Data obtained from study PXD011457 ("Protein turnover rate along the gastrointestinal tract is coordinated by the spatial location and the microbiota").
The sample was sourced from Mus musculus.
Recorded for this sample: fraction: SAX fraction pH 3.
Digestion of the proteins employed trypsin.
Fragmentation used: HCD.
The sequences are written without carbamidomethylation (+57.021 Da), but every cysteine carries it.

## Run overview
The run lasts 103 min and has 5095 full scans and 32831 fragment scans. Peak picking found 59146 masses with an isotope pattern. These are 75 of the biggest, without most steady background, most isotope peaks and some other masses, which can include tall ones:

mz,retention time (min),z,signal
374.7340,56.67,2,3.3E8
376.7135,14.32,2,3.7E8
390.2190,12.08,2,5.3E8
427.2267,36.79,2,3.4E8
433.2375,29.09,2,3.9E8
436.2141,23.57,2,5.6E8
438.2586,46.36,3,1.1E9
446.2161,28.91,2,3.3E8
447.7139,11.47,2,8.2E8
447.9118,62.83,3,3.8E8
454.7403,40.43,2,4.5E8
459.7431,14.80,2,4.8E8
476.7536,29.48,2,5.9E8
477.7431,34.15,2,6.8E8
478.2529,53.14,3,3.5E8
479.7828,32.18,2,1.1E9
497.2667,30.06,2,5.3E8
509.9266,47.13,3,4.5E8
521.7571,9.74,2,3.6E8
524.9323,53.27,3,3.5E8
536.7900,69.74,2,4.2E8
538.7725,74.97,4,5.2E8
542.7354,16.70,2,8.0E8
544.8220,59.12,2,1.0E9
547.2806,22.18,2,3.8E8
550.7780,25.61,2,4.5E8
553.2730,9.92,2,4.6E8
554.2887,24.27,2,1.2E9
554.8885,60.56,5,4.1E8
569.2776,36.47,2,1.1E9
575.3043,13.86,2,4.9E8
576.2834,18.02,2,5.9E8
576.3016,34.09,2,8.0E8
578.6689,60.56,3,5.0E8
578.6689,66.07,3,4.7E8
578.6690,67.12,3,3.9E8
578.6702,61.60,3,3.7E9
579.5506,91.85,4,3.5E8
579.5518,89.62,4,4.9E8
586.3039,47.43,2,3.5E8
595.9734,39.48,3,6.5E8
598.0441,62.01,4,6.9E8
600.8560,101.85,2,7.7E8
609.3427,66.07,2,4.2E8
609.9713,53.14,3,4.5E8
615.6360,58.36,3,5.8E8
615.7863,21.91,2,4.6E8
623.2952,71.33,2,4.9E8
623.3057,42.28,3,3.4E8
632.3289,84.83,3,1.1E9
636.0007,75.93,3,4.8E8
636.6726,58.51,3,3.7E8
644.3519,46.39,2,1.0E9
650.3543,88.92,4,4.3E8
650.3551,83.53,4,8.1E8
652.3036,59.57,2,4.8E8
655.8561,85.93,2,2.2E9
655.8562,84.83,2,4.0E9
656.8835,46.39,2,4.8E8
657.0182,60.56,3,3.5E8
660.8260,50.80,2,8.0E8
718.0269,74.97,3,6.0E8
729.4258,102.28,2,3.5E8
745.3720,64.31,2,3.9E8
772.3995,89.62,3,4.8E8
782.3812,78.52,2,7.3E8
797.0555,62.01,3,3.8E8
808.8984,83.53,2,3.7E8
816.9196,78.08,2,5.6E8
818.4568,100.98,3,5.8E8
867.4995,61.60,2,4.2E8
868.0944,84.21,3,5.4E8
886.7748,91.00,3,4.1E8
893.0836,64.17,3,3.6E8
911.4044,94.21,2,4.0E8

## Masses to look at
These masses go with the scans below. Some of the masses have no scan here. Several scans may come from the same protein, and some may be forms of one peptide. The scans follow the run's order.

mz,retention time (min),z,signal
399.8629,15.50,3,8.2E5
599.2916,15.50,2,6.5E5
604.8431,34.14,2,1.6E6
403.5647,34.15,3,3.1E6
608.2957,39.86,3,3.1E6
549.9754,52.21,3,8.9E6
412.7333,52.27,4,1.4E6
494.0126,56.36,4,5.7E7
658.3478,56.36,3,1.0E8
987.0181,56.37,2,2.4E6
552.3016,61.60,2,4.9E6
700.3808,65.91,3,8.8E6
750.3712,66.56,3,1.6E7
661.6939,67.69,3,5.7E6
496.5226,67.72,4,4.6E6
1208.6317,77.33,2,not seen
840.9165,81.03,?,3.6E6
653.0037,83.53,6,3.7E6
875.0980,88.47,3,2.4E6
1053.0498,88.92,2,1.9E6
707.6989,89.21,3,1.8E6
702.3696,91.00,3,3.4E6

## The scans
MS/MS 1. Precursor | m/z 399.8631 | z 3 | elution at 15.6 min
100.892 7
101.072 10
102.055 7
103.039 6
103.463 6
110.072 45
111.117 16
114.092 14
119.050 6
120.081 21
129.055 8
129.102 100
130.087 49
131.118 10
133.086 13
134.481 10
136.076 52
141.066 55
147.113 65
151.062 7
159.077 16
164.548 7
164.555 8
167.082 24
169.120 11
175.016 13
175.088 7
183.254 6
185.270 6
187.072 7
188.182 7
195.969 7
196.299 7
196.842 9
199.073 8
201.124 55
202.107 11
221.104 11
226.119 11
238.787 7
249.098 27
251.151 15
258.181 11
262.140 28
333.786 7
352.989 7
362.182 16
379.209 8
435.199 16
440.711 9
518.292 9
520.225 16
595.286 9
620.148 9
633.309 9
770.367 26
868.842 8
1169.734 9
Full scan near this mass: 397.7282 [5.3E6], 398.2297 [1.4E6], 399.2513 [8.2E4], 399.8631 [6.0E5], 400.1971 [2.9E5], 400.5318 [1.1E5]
Matched peaks: [(147.11, "y1+"), (262.14, "y2+"), (520.23, "y4+"), (633.31, "y5+"), (770.37, "y6+"), (187.07, "b2+"), (129.10, "y1-H2O+"), (130.09, "y1-NH3+"), (440.71, "y7-H2O++"), (159.08, "a2+"), (379.21, "int. IQH"), (101.07, "immonium Q"), (102.06, "immonium E"), (110.07, "immonium H")]
Best hit: ADIQHLEEDK
Probability correct: 99%

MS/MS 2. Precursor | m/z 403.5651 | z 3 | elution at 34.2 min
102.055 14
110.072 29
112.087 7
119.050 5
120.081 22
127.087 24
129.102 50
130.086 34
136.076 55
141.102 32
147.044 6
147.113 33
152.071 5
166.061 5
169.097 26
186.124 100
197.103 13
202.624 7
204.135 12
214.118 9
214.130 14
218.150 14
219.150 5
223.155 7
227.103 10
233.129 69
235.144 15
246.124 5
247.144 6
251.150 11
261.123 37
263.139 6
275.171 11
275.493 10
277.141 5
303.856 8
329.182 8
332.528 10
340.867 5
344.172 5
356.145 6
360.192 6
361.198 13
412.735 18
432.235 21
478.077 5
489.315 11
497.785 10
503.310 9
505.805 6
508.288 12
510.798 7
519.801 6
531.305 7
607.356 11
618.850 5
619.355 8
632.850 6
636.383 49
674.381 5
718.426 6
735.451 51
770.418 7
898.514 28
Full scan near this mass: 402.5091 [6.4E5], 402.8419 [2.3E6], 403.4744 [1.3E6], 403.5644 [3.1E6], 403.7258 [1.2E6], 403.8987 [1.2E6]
Matched peaks: [(147.11, "y1+"), (489.32, "y4+"), (636.38, "y5+"), (735.45, "y6+"), (898.51, "y7+"), (332.53, "y8+++"), (214.12, "b2+"), (129.10, "y1-H2O+"), (130.09, "y1-NH3+"), (619.36, "y5-NH3+"), (718.43, "y6-NH3+"), (186.12, "a2+"), (360.19, "int. VPY"), (112.09, "immonium R-NH3"), (120.08, "immonium F"), (136.08, "immonium Y")]
Best hit: NVPYVFVRSK
Probability correct: 99%

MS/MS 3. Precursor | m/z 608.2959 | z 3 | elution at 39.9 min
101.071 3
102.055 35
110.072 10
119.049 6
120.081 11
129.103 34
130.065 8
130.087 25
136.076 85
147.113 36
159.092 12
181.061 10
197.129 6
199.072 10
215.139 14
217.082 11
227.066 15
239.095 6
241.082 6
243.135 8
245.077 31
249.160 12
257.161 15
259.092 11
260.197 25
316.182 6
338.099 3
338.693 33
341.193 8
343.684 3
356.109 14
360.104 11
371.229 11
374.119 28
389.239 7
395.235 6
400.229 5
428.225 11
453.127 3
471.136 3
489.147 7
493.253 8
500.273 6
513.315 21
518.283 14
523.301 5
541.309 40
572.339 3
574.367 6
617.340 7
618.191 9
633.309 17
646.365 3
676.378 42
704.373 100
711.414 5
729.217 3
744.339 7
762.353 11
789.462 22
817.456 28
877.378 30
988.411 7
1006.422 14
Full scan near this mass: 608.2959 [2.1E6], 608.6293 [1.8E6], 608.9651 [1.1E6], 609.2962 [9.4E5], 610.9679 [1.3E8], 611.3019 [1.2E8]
Matched peaks: [(147.11, "y1+"), (260.20, "y2+"), (389.24, "y3+"), (518.28, "y4+"), (633.31, "y5+"), (762.35, "y6+"), (877.38, "y7+"), (1006.42, "y8+"), (341.19, "b3+"), (428.23, "b4+"), (541.31, "b5+"), (704.37, "b6+"), (817.46, "b7+"), (129.10, "y1-H2O+"), (130.09, "y1-NH3+"), (371.23, "y3-H2O+"), (500.27, "y4-H2O+"), (744.34, "y6-H2O+"), (988.41, "y8-H2O+"), (523.30, "b5-H2O+"), (343.68, "b6-H2O++"), (400.23, "b7-H2O++"), (513.32, "a5+"), (676.38, "a6+"), (789.46, "a7+"), (215.14, "int. LE-CO"), (217.08, "int. ED-CO"), (227.07, "int. ED-H2O"), (241.08, "int. EE-H2O"), (243.14, "int. LE"), (245.08, "int. ED"), (259.09, "int. EE"), (356.11, "int. EDE-H2O"), (360.10, "int. DED"), (374.12, "int. EDE"), (489.15, "int. EDED"), (617.34, "int. PRSLY"), (102.06, "immonium E"), (136.08, "immonium Y")]
Best hit: SPRSLYLEDEDEEIK
Probability correct: 99%

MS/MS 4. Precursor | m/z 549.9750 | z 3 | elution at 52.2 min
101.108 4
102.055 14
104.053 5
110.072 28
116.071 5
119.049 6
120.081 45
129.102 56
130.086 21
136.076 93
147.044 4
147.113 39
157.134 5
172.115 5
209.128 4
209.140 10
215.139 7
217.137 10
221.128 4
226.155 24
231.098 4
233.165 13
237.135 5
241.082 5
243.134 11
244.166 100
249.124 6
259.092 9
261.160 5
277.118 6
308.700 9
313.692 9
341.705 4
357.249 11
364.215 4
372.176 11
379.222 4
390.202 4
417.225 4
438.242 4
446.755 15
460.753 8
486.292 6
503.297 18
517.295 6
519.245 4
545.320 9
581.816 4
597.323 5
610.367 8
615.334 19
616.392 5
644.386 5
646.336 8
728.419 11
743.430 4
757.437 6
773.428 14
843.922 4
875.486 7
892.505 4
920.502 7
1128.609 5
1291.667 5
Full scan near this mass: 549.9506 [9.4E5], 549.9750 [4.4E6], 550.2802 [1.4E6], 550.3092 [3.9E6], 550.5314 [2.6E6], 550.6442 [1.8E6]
Matched peaks: [(147.11, "y1+"), (244.17, "y2+"), (357.25, "y3+"), (486.29, "y4+"), (615.33, "y5+"), (728.42, "y6+"), (875.49, "y7+"), (417.23, "b3+"), (545.32, "b4+"), (644.39, "b5+"), (773.43, "b6+"), (920.50, "b7+"), (460.75, "b7++"), (517.30, "b8++"), (581.82, "b9++"), (1291.67, "b10+"), (646.34, "b10++"), (129.10, "y1-H2O+"), (130.09, "y1-NH3+"), (226.16, "y2-H2O+"), (597.32, "y5-H2O+"), (313.69, "b5-H2O++"), (616.39, "a5+"), (892.51, "a7+"), (215.14, "int. IE-CO"), (231.10, "int. EE-CO"), (233.17, "int. FI-CO"), (241.08, "int. EE-H2O"), (243.13, "int. IE"), (249.12, "int. EF-CO"), (259.09, "int. EE"), (261.16, "int. FI"), (277.12, "int. EF"), (372.18, "int. IEE"), (390.20, "int. EFI"), (519.25, "int. EFIE"), (610.37, "int. PRKVE"), (757.44, "int. PRKVEF"), (101.11, "immonium K"), (102.06, "immonium E"), (120.08, "immonium F"), (136.08, "immonium Y")]
Best hit: YPRKVEFIEELPK
Probability correct: 99%

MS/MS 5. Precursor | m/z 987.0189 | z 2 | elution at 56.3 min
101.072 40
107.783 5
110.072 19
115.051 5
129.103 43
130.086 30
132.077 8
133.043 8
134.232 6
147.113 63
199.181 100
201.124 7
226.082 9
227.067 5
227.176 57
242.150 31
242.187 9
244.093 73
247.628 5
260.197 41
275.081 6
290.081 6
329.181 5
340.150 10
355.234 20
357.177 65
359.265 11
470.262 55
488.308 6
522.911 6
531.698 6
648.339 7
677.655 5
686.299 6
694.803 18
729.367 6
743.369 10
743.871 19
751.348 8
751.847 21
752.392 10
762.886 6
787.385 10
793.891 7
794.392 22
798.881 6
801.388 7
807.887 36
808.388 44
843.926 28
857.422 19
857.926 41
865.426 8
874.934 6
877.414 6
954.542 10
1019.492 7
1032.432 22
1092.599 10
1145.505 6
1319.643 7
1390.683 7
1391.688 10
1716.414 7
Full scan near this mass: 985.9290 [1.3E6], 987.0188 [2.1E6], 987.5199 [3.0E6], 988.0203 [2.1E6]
Matched peaks: [(147.11, "y1+"), (260.20, "y2+"), (359.27, "y3+"), (488.31, "y4+"), (648.34, "y5+"), (1019.49, "y8+"), (1319.64, "y11+"), (1390.68, "y12+"), (752.39, "y13++"), (227.18, "b2+"), (355.23, "b3+"), (470.26, "b4+"), (954.54, "b9+"), (743.37, "b13++"), (807.89, "b14++"), (857.42, "b15++"), (129.10, "y1-H2O+"), (130.09, "y1-NH3+"), (242.19, "y2-H2O+"), (743.87, "y13-NH3++"), (801.39, "y14-NH3++"), (798.88, "b14-H2O++"), (199.18, "a2+"), (242.15, "int. LQ"), (244.09, "int. QD"), (290.08, "int. CE"), (329.18, "int. IASG"), (357.18, "int. LQD"), (101.07, "immonium Q"), (110.07, "immonium H"), (133.04, "immonium C(cam)"), (808.39, "b14++ isotope"), (1391.69, "y12+ isotope")]
Best hit: ILQDIASGRHSFCEVLK
Probability correct: 99%

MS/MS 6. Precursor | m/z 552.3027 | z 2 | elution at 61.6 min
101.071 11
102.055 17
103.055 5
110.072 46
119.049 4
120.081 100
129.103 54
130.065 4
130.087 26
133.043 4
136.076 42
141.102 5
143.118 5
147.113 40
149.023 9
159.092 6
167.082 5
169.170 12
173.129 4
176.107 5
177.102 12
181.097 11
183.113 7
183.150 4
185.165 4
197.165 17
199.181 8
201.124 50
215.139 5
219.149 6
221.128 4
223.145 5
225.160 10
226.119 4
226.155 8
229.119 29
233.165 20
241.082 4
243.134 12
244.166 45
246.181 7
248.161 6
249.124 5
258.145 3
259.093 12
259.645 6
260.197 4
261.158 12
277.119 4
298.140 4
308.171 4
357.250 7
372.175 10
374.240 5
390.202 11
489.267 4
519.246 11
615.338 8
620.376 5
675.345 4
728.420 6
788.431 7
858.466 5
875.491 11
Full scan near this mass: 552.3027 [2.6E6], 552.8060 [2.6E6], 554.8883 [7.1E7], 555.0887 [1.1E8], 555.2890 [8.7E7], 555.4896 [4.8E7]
Compared with scan 4, the neutral mass is about 544.31 Da lighter. The peaks in common include scan 4's y1+, y2+, y3+, y5+, y6+ and y7+. Moved by the same mass: that scan's b6+ to 229.12 (b2+ here).
Matched peaks: [(147.11, "y1+"), (244.17, "y2+"), (357.25, "y3+"), (615.34, "y5+"), (308.17, "y5++"), (728.42, "y6+"), (875.49, "y7+"), (229.12, "b2+"), (489.27, "b4+"), (129.10, "y1-H2O+"), (130.09, "y1-NH3+"), (226.16, "y2-H2O+"), (858.47, "y7-NH3+"), (201.12, "a2+"), (215.14, "int. IE-CO"), (233.17, "int. FI-CO"), (241.08, "int. EE-H2O"), (243.13, "int. IE"), (249.12, "int. EF-CO"), (259.09, "int. EE"), (261.16, "int. FI"), (277.12, "int. EF"), (372.18, "int. IEE"), (390.20, "int. EFI"), (519.25, "int. EFIE"), (102.06, "immonium E"), (120.08, "immonium F")]
Best hit: VEFIEELPK
Probability correct: 99%

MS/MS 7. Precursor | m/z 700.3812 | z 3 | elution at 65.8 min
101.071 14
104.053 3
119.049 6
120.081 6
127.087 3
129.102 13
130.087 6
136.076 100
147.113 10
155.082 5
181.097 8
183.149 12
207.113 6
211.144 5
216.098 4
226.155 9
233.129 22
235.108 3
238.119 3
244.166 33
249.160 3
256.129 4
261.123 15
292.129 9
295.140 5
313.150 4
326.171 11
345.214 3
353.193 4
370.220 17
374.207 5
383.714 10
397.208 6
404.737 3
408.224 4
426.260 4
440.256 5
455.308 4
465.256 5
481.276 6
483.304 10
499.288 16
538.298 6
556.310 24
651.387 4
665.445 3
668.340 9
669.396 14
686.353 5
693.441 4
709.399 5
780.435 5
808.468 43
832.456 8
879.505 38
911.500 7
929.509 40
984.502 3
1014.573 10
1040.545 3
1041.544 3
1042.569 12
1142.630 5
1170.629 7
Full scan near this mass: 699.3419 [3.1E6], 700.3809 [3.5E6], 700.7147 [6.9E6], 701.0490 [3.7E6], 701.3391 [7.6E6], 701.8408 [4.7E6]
Matched peaks: [(147.11, "y1+"), (244.17, "y2+"), (345.21, "y3+"), (499.29, "y5+"), (556.31, "y6+"), (669.40, "y7+"), (832.46, "y8+"), (929.51, "y9+"), (465.26, "y9++"), (370.22, "b3+"), (483.30, "b4+"), (693.44, "b6+"), (808.47, "b7+"), (404.74, "b7++"), (879.51, "b8+"), (440.26, "b8++"), (1042.57, "b9+"), (1170.63, "b10+"), (129.10, "y1-H2O+"), (130.09, "y1-NH3+"), (226.16, "y2-H2O+"), (481.28, "y5-H2O+"), (538.30, "y6-H2O+"), (651.39, "y7-H2O+"), (911.50, "y9-H2O+"), (1040.55, "y10-NH3+"), (353.19, "b3-NH3+"), (455.31, "a4+"), (665.45, "a6+"), (1014.57, "a9+"), (1142.63, "a10+"), (127.09, "int. GP-CO"), (155.08, "int. GP"), (183.15, "int. IP-CO"), (207.11, "int. AY-CO"), (211.14, "int. IP"), (233.13, "int. PY-CO"), (235.11, "int. AY"), (238.12, "int. PGT-H2O"), (256.13, "int. PGT"), (261.12, "int. PY"), (292.13, "int. YQ"), (313.15, "int. GPGT"), (326.17, "int. PLD"), (374.21, "int. PYL"), (397.21, "int. PLDA"), (101.07, "immonium Q"), (136.08, "immonium Y"), (1041.54, "y10-NH3+ isotope")]
Best hit: VNRIPLDAYQPYLGPGTPK
Probability correct: 99%

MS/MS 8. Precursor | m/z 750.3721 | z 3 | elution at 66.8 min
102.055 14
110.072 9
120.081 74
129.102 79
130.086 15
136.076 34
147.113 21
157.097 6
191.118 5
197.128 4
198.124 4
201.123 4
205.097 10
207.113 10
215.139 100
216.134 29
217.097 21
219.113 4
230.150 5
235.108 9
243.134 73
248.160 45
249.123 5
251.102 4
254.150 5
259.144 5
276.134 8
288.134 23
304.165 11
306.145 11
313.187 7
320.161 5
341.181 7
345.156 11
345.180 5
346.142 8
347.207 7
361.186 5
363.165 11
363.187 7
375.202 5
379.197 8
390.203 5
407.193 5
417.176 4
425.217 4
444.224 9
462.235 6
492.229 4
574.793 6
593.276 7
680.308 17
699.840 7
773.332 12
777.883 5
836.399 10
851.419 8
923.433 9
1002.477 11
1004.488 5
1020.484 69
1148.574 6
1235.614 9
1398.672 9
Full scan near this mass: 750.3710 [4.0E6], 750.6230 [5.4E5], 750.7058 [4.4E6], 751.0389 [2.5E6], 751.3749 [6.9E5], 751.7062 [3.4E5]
Matched peaks: [(147.11, "y1+"), (248.16, "y2+"), (363.19, "y3+"), (492.23, "y4+"), (593.28, "y5+"), (680.31, "y6+"), (836.40, "y8+"), (923.43, "y9+"), (1020.48, "y10+"), (1148.57, "y11+"), (574.79, "y11++"), (1235.61, "y12+"), (1398.67, "y13+"), (699.84, "y13++"), (777.88, "y15++"), (243.13, "b2+"), (390.20, "b3+"), (129.10, "y1-H2O+"), (130.09, "y1-NH3+"), (230.15, "y2-H2O+"), (345.18, "y3-H2O+"), (288.13, "y5-H2O++"), (1002.48, "y10-H2O+"), (215.14, "a2+"), (157.10, "int. GV"), (191.12, "int. AF-CO"), (198.12, "int. SK-H2O"), (205.10, "int. FG"), (207.11, "int. FS-CO"), (216.13, "int. SK"), (217.10, "int. FS-H2O"), (219.11, "int. AF"), (235.11, "int. FS"), (251.10, "int. YS"), (276.13, "int. AFG"), (304.17, "int. FGV"), (306.15, "int. FSA"), (313.19, "int. SKP"), (320.16, "int. GVY"), (341.18, "int. PSGV"), (361.19, "int. YSK-H2O"), (363.17, "int. SAFG"), (375.20, "int. AFGV"), (379.20, "int. YSK"), (407.19, "int. GVYS"), (102.06, "immonium E"), (120.08, "immonium F"), (136.08, "immonium Y")]
Best hit: LEFSAFGVYSKPSGVSTEDTK
Probability correct: 99%

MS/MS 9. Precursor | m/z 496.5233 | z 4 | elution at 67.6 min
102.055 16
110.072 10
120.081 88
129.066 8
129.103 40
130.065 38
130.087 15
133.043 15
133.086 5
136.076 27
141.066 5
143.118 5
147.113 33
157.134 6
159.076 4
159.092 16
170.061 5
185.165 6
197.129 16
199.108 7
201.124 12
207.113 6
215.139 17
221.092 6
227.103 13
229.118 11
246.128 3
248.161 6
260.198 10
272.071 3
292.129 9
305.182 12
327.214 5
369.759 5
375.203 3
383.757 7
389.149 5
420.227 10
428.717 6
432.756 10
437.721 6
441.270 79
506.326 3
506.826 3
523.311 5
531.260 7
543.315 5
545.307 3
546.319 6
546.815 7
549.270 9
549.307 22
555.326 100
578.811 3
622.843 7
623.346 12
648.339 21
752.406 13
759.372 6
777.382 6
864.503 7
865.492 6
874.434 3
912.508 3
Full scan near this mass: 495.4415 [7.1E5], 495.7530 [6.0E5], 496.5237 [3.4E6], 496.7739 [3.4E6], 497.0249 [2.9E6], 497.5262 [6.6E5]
Matched peaks: [(147.11, "y1+"), (260.20, "y2+"), (420.23, "y3+"), (549.27, "y4+"), (648.34, "y5+"), (777.38, "y6+"), (874.43, "y7+"), (437.72, "y7++"), (327.21, "b5++"), (383.76, "b6++"), (441.27, "b7++"), (555.33, "b9++"), (129.10, "y1-H2O+"), (130.09, "y1-NH3+"), (531.26, "y4-H2O+"), (759.37, "y6-H2O+"), (428.72, "y7-H2O++"), (523.31, "b4-NH3+"), (864.50, "b7-NH3+"), (432.76, "b7-NH3++"), (546.32, "b9-H2O++"), (546.82, "b9-NH3++"), (199.11, "int. PE-CO"), (201.12, "int. LD-CO"), (227.10, "int. PE"), (229.12, "int. LD"), (389.15, "int. VEC"), (102.06, "immonium E"), (133.04, "immonium C(cam)")]
Best hit: RVRQLLDLDPEVECLK
Probability correct: 99%

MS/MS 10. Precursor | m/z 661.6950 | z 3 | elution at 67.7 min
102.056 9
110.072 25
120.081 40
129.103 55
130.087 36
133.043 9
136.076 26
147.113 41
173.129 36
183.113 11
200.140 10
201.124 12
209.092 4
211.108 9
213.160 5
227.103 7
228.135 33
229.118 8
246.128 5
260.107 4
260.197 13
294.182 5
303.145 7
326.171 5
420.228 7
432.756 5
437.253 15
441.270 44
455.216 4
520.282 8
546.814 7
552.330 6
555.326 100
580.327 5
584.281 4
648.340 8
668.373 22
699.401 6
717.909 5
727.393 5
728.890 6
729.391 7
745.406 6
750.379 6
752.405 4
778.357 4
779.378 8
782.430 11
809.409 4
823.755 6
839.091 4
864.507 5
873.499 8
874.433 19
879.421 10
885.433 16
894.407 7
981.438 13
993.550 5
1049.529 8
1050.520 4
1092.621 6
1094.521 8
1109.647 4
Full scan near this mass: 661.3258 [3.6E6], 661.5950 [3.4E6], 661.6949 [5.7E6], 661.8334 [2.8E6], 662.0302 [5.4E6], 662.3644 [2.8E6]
The same neutral mass as scan 9, in a different charge state and at about the same time. The peaks in common include that scan's b7++, b9++, y1+, y2+, y3+, y5+ and y7+.
Matched peaks: [(147.11, "y1+"), (260.20, "y2+"), (420.23, "y3+"), (648.34, "y5+"), (874.43, "y7+"), (441.27, "b7++"), (1109.65, "b9+"), (555.33, "b9++"), (668.37, "b11++"), (717.91, "b12++"), (782.43, "b13++"), (129.10, "y1-H2O+"), (130.09, "y1-NH3+"), (864.51, "b7-NH3+"), (432.76, "b7-NH3++"), (1092.62, "b9-NH3+"), (546.81, "b9-NH3++"), (326.17, "int. LDP"), (455.22, "int. LDPE"), (102.06, "immonium E"), (133.04, "immonium C(cam)")]
Best hit: RVRQLLDLDPEVECLK
Probability correct: 90%

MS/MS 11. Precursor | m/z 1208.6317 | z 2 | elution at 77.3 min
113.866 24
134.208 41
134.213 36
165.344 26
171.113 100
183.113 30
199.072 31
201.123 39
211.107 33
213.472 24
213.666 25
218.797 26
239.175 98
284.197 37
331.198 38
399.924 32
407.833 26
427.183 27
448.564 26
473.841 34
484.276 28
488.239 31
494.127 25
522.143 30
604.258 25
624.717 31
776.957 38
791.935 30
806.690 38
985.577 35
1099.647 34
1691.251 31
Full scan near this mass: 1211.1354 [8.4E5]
Matched peaks: [(331.20, "y3+"), (171.11, "b2+"), (284.20, "b3+")]
Best hit: VALIGSPVDLTYRYDHLGDSPK
Probability correct: 60%
Competing matches: anything else - 40%

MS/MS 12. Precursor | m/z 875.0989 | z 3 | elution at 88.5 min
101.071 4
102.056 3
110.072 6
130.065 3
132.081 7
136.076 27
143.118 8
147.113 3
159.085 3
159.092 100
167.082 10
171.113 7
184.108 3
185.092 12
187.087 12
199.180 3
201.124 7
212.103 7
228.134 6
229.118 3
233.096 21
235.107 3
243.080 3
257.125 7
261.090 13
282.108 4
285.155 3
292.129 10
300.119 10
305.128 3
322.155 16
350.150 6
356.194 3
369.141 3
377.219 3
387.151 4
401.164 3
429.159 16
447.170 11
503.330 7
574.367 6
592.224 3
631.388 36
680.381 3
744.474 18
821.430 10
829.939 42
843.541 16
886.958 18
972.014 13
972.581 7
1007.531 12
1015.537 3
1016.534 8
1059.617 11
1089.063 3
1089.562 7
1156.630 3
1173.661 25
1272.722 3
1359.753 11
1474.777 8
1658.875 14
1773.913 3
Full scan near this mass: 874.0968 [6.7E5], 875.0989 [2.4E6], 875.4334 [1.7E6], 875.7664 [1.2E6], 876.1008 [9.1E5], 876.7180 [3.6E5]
Matched peaks: [(147.11, "y1+"), (503.33, "y4+"), (574.37, "y5+"), (631.39, "y6+"), (744.47, "y7+"), (843.54, "y8+"), (972.58, "y9+"), (1059.62, "y10+"), (1173.66, "y11+"), (1272.72, "y12+"), (1359.75, "y13+"), (680.38, "y13++"), (1474.78, "y14+"), (1658.88, "y16+"), (829.94, "y16++"), (886.96, "y17++"), (972.01, "y19++"), (1007.53, "y20++"), (1089.06, "y21++"), (261.09, "b2+"), (447.17, "b3+"), (1156.63, "y11-NH3+"), (821.43, "y16-NH3++"), (243.08, "b2-H2O+"), (429.16, "b3-H2O+"), (592.22, "b4-H2O+"), (102.06, "a1+"), (233.10, "a2+"), (143.12, "int. GI-CO"), (167.08, "int. PS-H2O"), (171.11, "int. GI"), (184.11, "int. NP-CO"), (185.09, "int. PS"), (201.12, "int. EV-CO"), (212.10, "int. NP"), (228.13, "int. IN"), (229.12, "int. EV"), (235.11, "int. YA"), (282.11, "int. PSD-H2O"), (285.16, "int. GIN"), (292.13, "int. YAG"), (300.12, "int. PSD"), (322.16, "int. WY-CO"), (350.15, "int. WY"), (356.19, "int. AGIN"), (387.15, "int. PSDS"), (136.08, "immonium Y"), (159.09, "immonium W"), (1089.56, "y21++ isotope")]
Best hit: EMWYAGINPSDSVNSEVLGATRVK
Probability correct: 99%

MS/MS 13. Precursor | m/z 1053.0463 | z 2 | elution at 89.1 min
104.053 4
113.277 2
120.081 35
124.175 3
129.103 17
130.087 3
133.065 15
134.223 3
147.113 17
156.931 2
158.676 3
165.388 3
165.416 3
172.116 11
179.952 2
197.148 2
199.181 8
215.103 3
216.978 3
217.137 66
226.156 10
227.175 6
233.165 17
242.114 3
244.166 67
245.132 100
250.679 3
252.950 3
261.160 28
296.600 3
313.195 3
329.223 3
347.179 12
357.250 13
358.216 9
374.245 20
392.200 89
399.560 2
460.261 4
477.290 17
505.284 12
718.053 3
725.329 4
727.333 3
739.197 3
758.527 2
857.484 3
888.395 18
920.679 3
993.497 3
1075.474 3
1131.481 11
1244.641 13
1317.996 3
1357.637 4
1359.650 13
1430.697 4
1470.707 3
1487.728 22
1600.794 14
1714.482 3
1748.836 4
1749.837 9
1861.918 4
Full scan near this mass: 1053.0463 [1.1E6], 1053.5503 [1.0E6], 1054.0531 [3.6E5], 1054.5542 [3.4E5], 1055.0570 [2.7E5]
Matched peaks: [(147.11, "y1+"), (244.17, "y2+"), (357.25, "y3+"), (857.48, "y7+"), (1244.64, "y11+"), (1430.70, "y13+"), (1487.73, "y14+"), (245.13, "b2+"), (392.20, "b3+"), (505.28, "b4+"), (1748.84, "b16+"), (1861.92, "b17+"), (129.10, "y1-H2O+"), (130.09, "y1-NH3+"), (226.16, "y2-H2O+"), (1470.71, "y14-NH3+"), (217.14, "a2+"), (477.29, "a4+"), (199.18, "int. LL-CO"), (227.18, "int. LL"), (233.17, "int. LF-CO"), (261.16, "int. LF"), (374.25, "int. LFL"), (104.05, "immonium M"), (120.08, "immonium F")]
Best hit: MLFLLGADGGCITRQDLPK
Probability correct: 99%

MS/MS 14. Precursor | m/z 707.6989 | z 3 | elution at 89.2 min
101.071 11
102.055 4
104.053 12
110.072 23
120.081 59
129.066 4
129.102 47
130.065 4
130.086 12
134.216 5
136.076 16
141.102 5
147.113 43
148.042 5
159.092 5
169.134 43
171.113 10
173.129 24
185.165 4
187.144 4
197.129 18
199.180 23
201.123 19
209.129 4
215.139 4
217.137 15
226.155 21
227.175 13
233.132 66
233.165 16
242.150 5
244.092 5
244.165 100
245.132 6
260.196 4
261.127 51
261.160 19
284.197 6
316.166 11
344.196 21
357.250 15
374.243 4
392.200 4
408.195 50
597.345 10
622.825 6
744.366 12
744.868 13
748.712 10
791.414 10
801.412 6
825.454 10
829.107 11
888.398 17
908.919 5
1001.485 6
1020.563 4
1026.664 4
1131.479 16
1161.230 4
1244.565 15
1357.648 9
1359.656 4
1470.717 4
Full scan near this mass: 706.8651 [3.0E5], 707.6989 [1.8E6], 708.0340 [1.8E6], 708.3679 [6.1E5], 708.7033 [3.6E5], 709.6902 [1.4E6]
Compared with scan 13, this peptide measures about 16.00 Da heavier. Shared peaks include scan 13's y1+, y2+ and y3+. Moved by the same mass: that scan's b2+ to 261.13, b3+ to 408.20.
Matched peaks: [(147.11, "y1+"), (244.17, "y2+"), (357.25, "y3+"), (622.83, "y11++"), (1359.66, "y12+"), (744.37, "y14++"), (261.13, "b2+"), (408.20, "b3+"), (129.10, "y1-H2O+"), (130.09, "y1-NH3+"), (226.16, "y2-H2O+"), (197.13, "b2-CH4SO+"), (344.20, "b3-CH4SO+"), (233.13, "a2+"), (129.07, "int. GA"), (171.11, "int. LG"), (187.14, "int. IT-CO"), (199.18, "int. LL-CO"), (215.14, "int. IT"), (227.18, "int. LL"), (233.17, "int. LF-CO"), (242.15, "int. LGA"), (244.09, "int. QD"), (261.16, "int. LF"), (284.20, "int. LLG"), (374.24, "int. LFL"), (101.07, "immonium Q"), (104.05, "immonium M"), (120.08, "immonium F"), (744.87, "y14++ isotope")]
Best hit: M(ox)LFLLGADGGCITRQDLPK
Probability correct: 90%

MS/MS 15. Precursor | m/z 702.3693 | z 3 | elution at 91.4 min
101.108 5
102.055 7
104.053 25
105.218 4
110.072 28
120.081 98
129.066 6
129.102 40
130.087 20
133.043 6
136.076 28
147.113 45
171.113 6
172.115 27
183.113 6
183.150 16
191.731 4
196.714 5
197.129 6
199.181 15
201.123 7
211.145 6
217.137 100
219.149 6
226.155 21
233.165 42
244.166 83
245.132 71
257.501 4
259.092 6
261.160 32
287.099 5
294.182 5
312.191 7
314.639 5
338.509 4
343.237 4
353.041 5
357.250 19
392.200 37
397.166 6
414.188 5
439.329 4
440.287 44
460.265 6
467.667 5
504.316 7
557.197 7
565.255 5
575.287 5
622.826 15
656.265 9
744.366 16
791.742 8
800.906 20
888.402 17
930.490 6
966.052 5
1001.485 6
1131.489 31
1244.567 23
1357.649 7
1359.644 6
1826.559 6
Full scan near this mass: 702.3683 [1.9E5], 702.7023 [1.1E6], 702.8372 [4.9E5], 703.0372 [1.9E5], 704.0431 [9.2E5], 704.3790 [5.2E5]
The same neutral mass as scan 13, at another charge, but 2 min later. Shared peaks include scan 13's b2+, b3+, y1+, y2+ and y3+.
Matched peaks: [(147.11, "y1+"), (244.17, "y2+"), (357.25, "y3+"), (622.83, "y11++"), (744.37, "y14++"), (800.91, "y15++"), (245.13, "b2+"), (392.20, "b3+"), (129.10, "y1-H2O+"), (130.09, "y1-NH3+"), (226.16, "y2-H2O+"), (217.14, "a2+"), (129.07, "int. GA"), (171.11, "int. LG"), (183.15, "int. LP-CO"), (211.15, "int. LP"), (233.17, "int. LF-CO"), (261.16, "int. LF"), (101.11, "immonium K"), (104.05, "immonium M"), (120.08, "immonium F"), (133.04, "immonium C(cam)")]
Best hit: MLFLLGADGGCITRQDLPK
Probability correct: 99%

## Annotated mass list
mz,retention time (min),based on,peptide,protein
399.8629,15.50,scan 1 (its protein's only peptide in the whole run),ADIQHLEEDK,Cep55 (rests on one peptide)
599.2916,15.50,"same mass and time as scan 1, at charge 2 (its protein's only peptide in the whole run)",ADIQHLEEDK,Cep55 (rests on one peptide)
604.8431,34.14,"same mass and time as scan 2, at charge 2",NVPYVFVRSK,Snu13
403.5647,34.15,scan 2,NVPYVFVRSK,Snu13
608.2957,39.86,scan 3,SPRSLYLEDEDEEIK,Misp
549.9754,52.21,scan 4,YPRKVEFIEELPK,Acsm3
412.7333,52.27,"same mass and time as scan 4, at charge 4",YPRKVEFIEELPK,Acsm3
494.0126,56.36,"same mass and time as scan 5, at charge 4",ILQDIASGRHSFCEVLK,Ndufs1
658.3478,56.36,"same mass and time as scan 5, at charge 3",ILQDIASGRHSFCEVLK,Ndufs1
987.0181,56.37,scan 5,ILQDIASGRHSFCEVLK,Ndufs1
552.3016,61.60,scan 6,VEFIEELPK,Acsm3
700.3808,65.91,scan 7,VNRIPLDAYQPYLGPGTPK,Misp
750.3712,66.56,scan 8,LEFSAFGVYSKPSGVSTEDTK,Misp
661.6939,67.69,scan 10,RVRQLLDLDPEVECLK,Golph3
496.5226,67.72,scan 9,RVRQLLDLDPEVECLK,Golph3
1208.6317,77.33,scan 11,VALIGSPVDLTYRYDHLGDSPK (uncertain),"Ndufs1, if the peptide is right"
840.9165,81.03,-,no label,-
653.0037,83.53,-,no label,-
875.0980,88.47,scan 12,EMWYAGINPSDSVNSEVLGATRVK,Misp
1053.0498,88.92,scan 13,MLFLLGADGGCITRQDLPK,Ndufs1
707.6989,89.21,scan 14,M(ox)LFLLGADGGCITRQDLPK,Ndufs1
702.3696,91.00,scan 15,MLFLLGADGGCITRQDLPK,Ndufs1

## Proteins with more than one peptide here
- Scans 3, 7, 8 and 12: 4 peptides of Mitotic interactor and substrate of PLK1 (Misp, Q9D279). These scans cover residues 77-91, 385-424 and 604-627 of its 648 residues.
- Scans 4 and 6: 2 peptides of Acyl-coenzyme A synthetase ACSM3, mitochondrial (Acsm3, Q3UNX5). These scans cover residues 549-561 of its 580 residues.
- Scans 5, 13, 14 and 15: 2 peptides of NADH-ubiquinone oxidoreductase 75 kDa subunit, mitochondrial (Ndufs1, Q91VD9). These scans cover residues 451-467 and 544-562 of its 727 residues. Scan 11 may belong here too.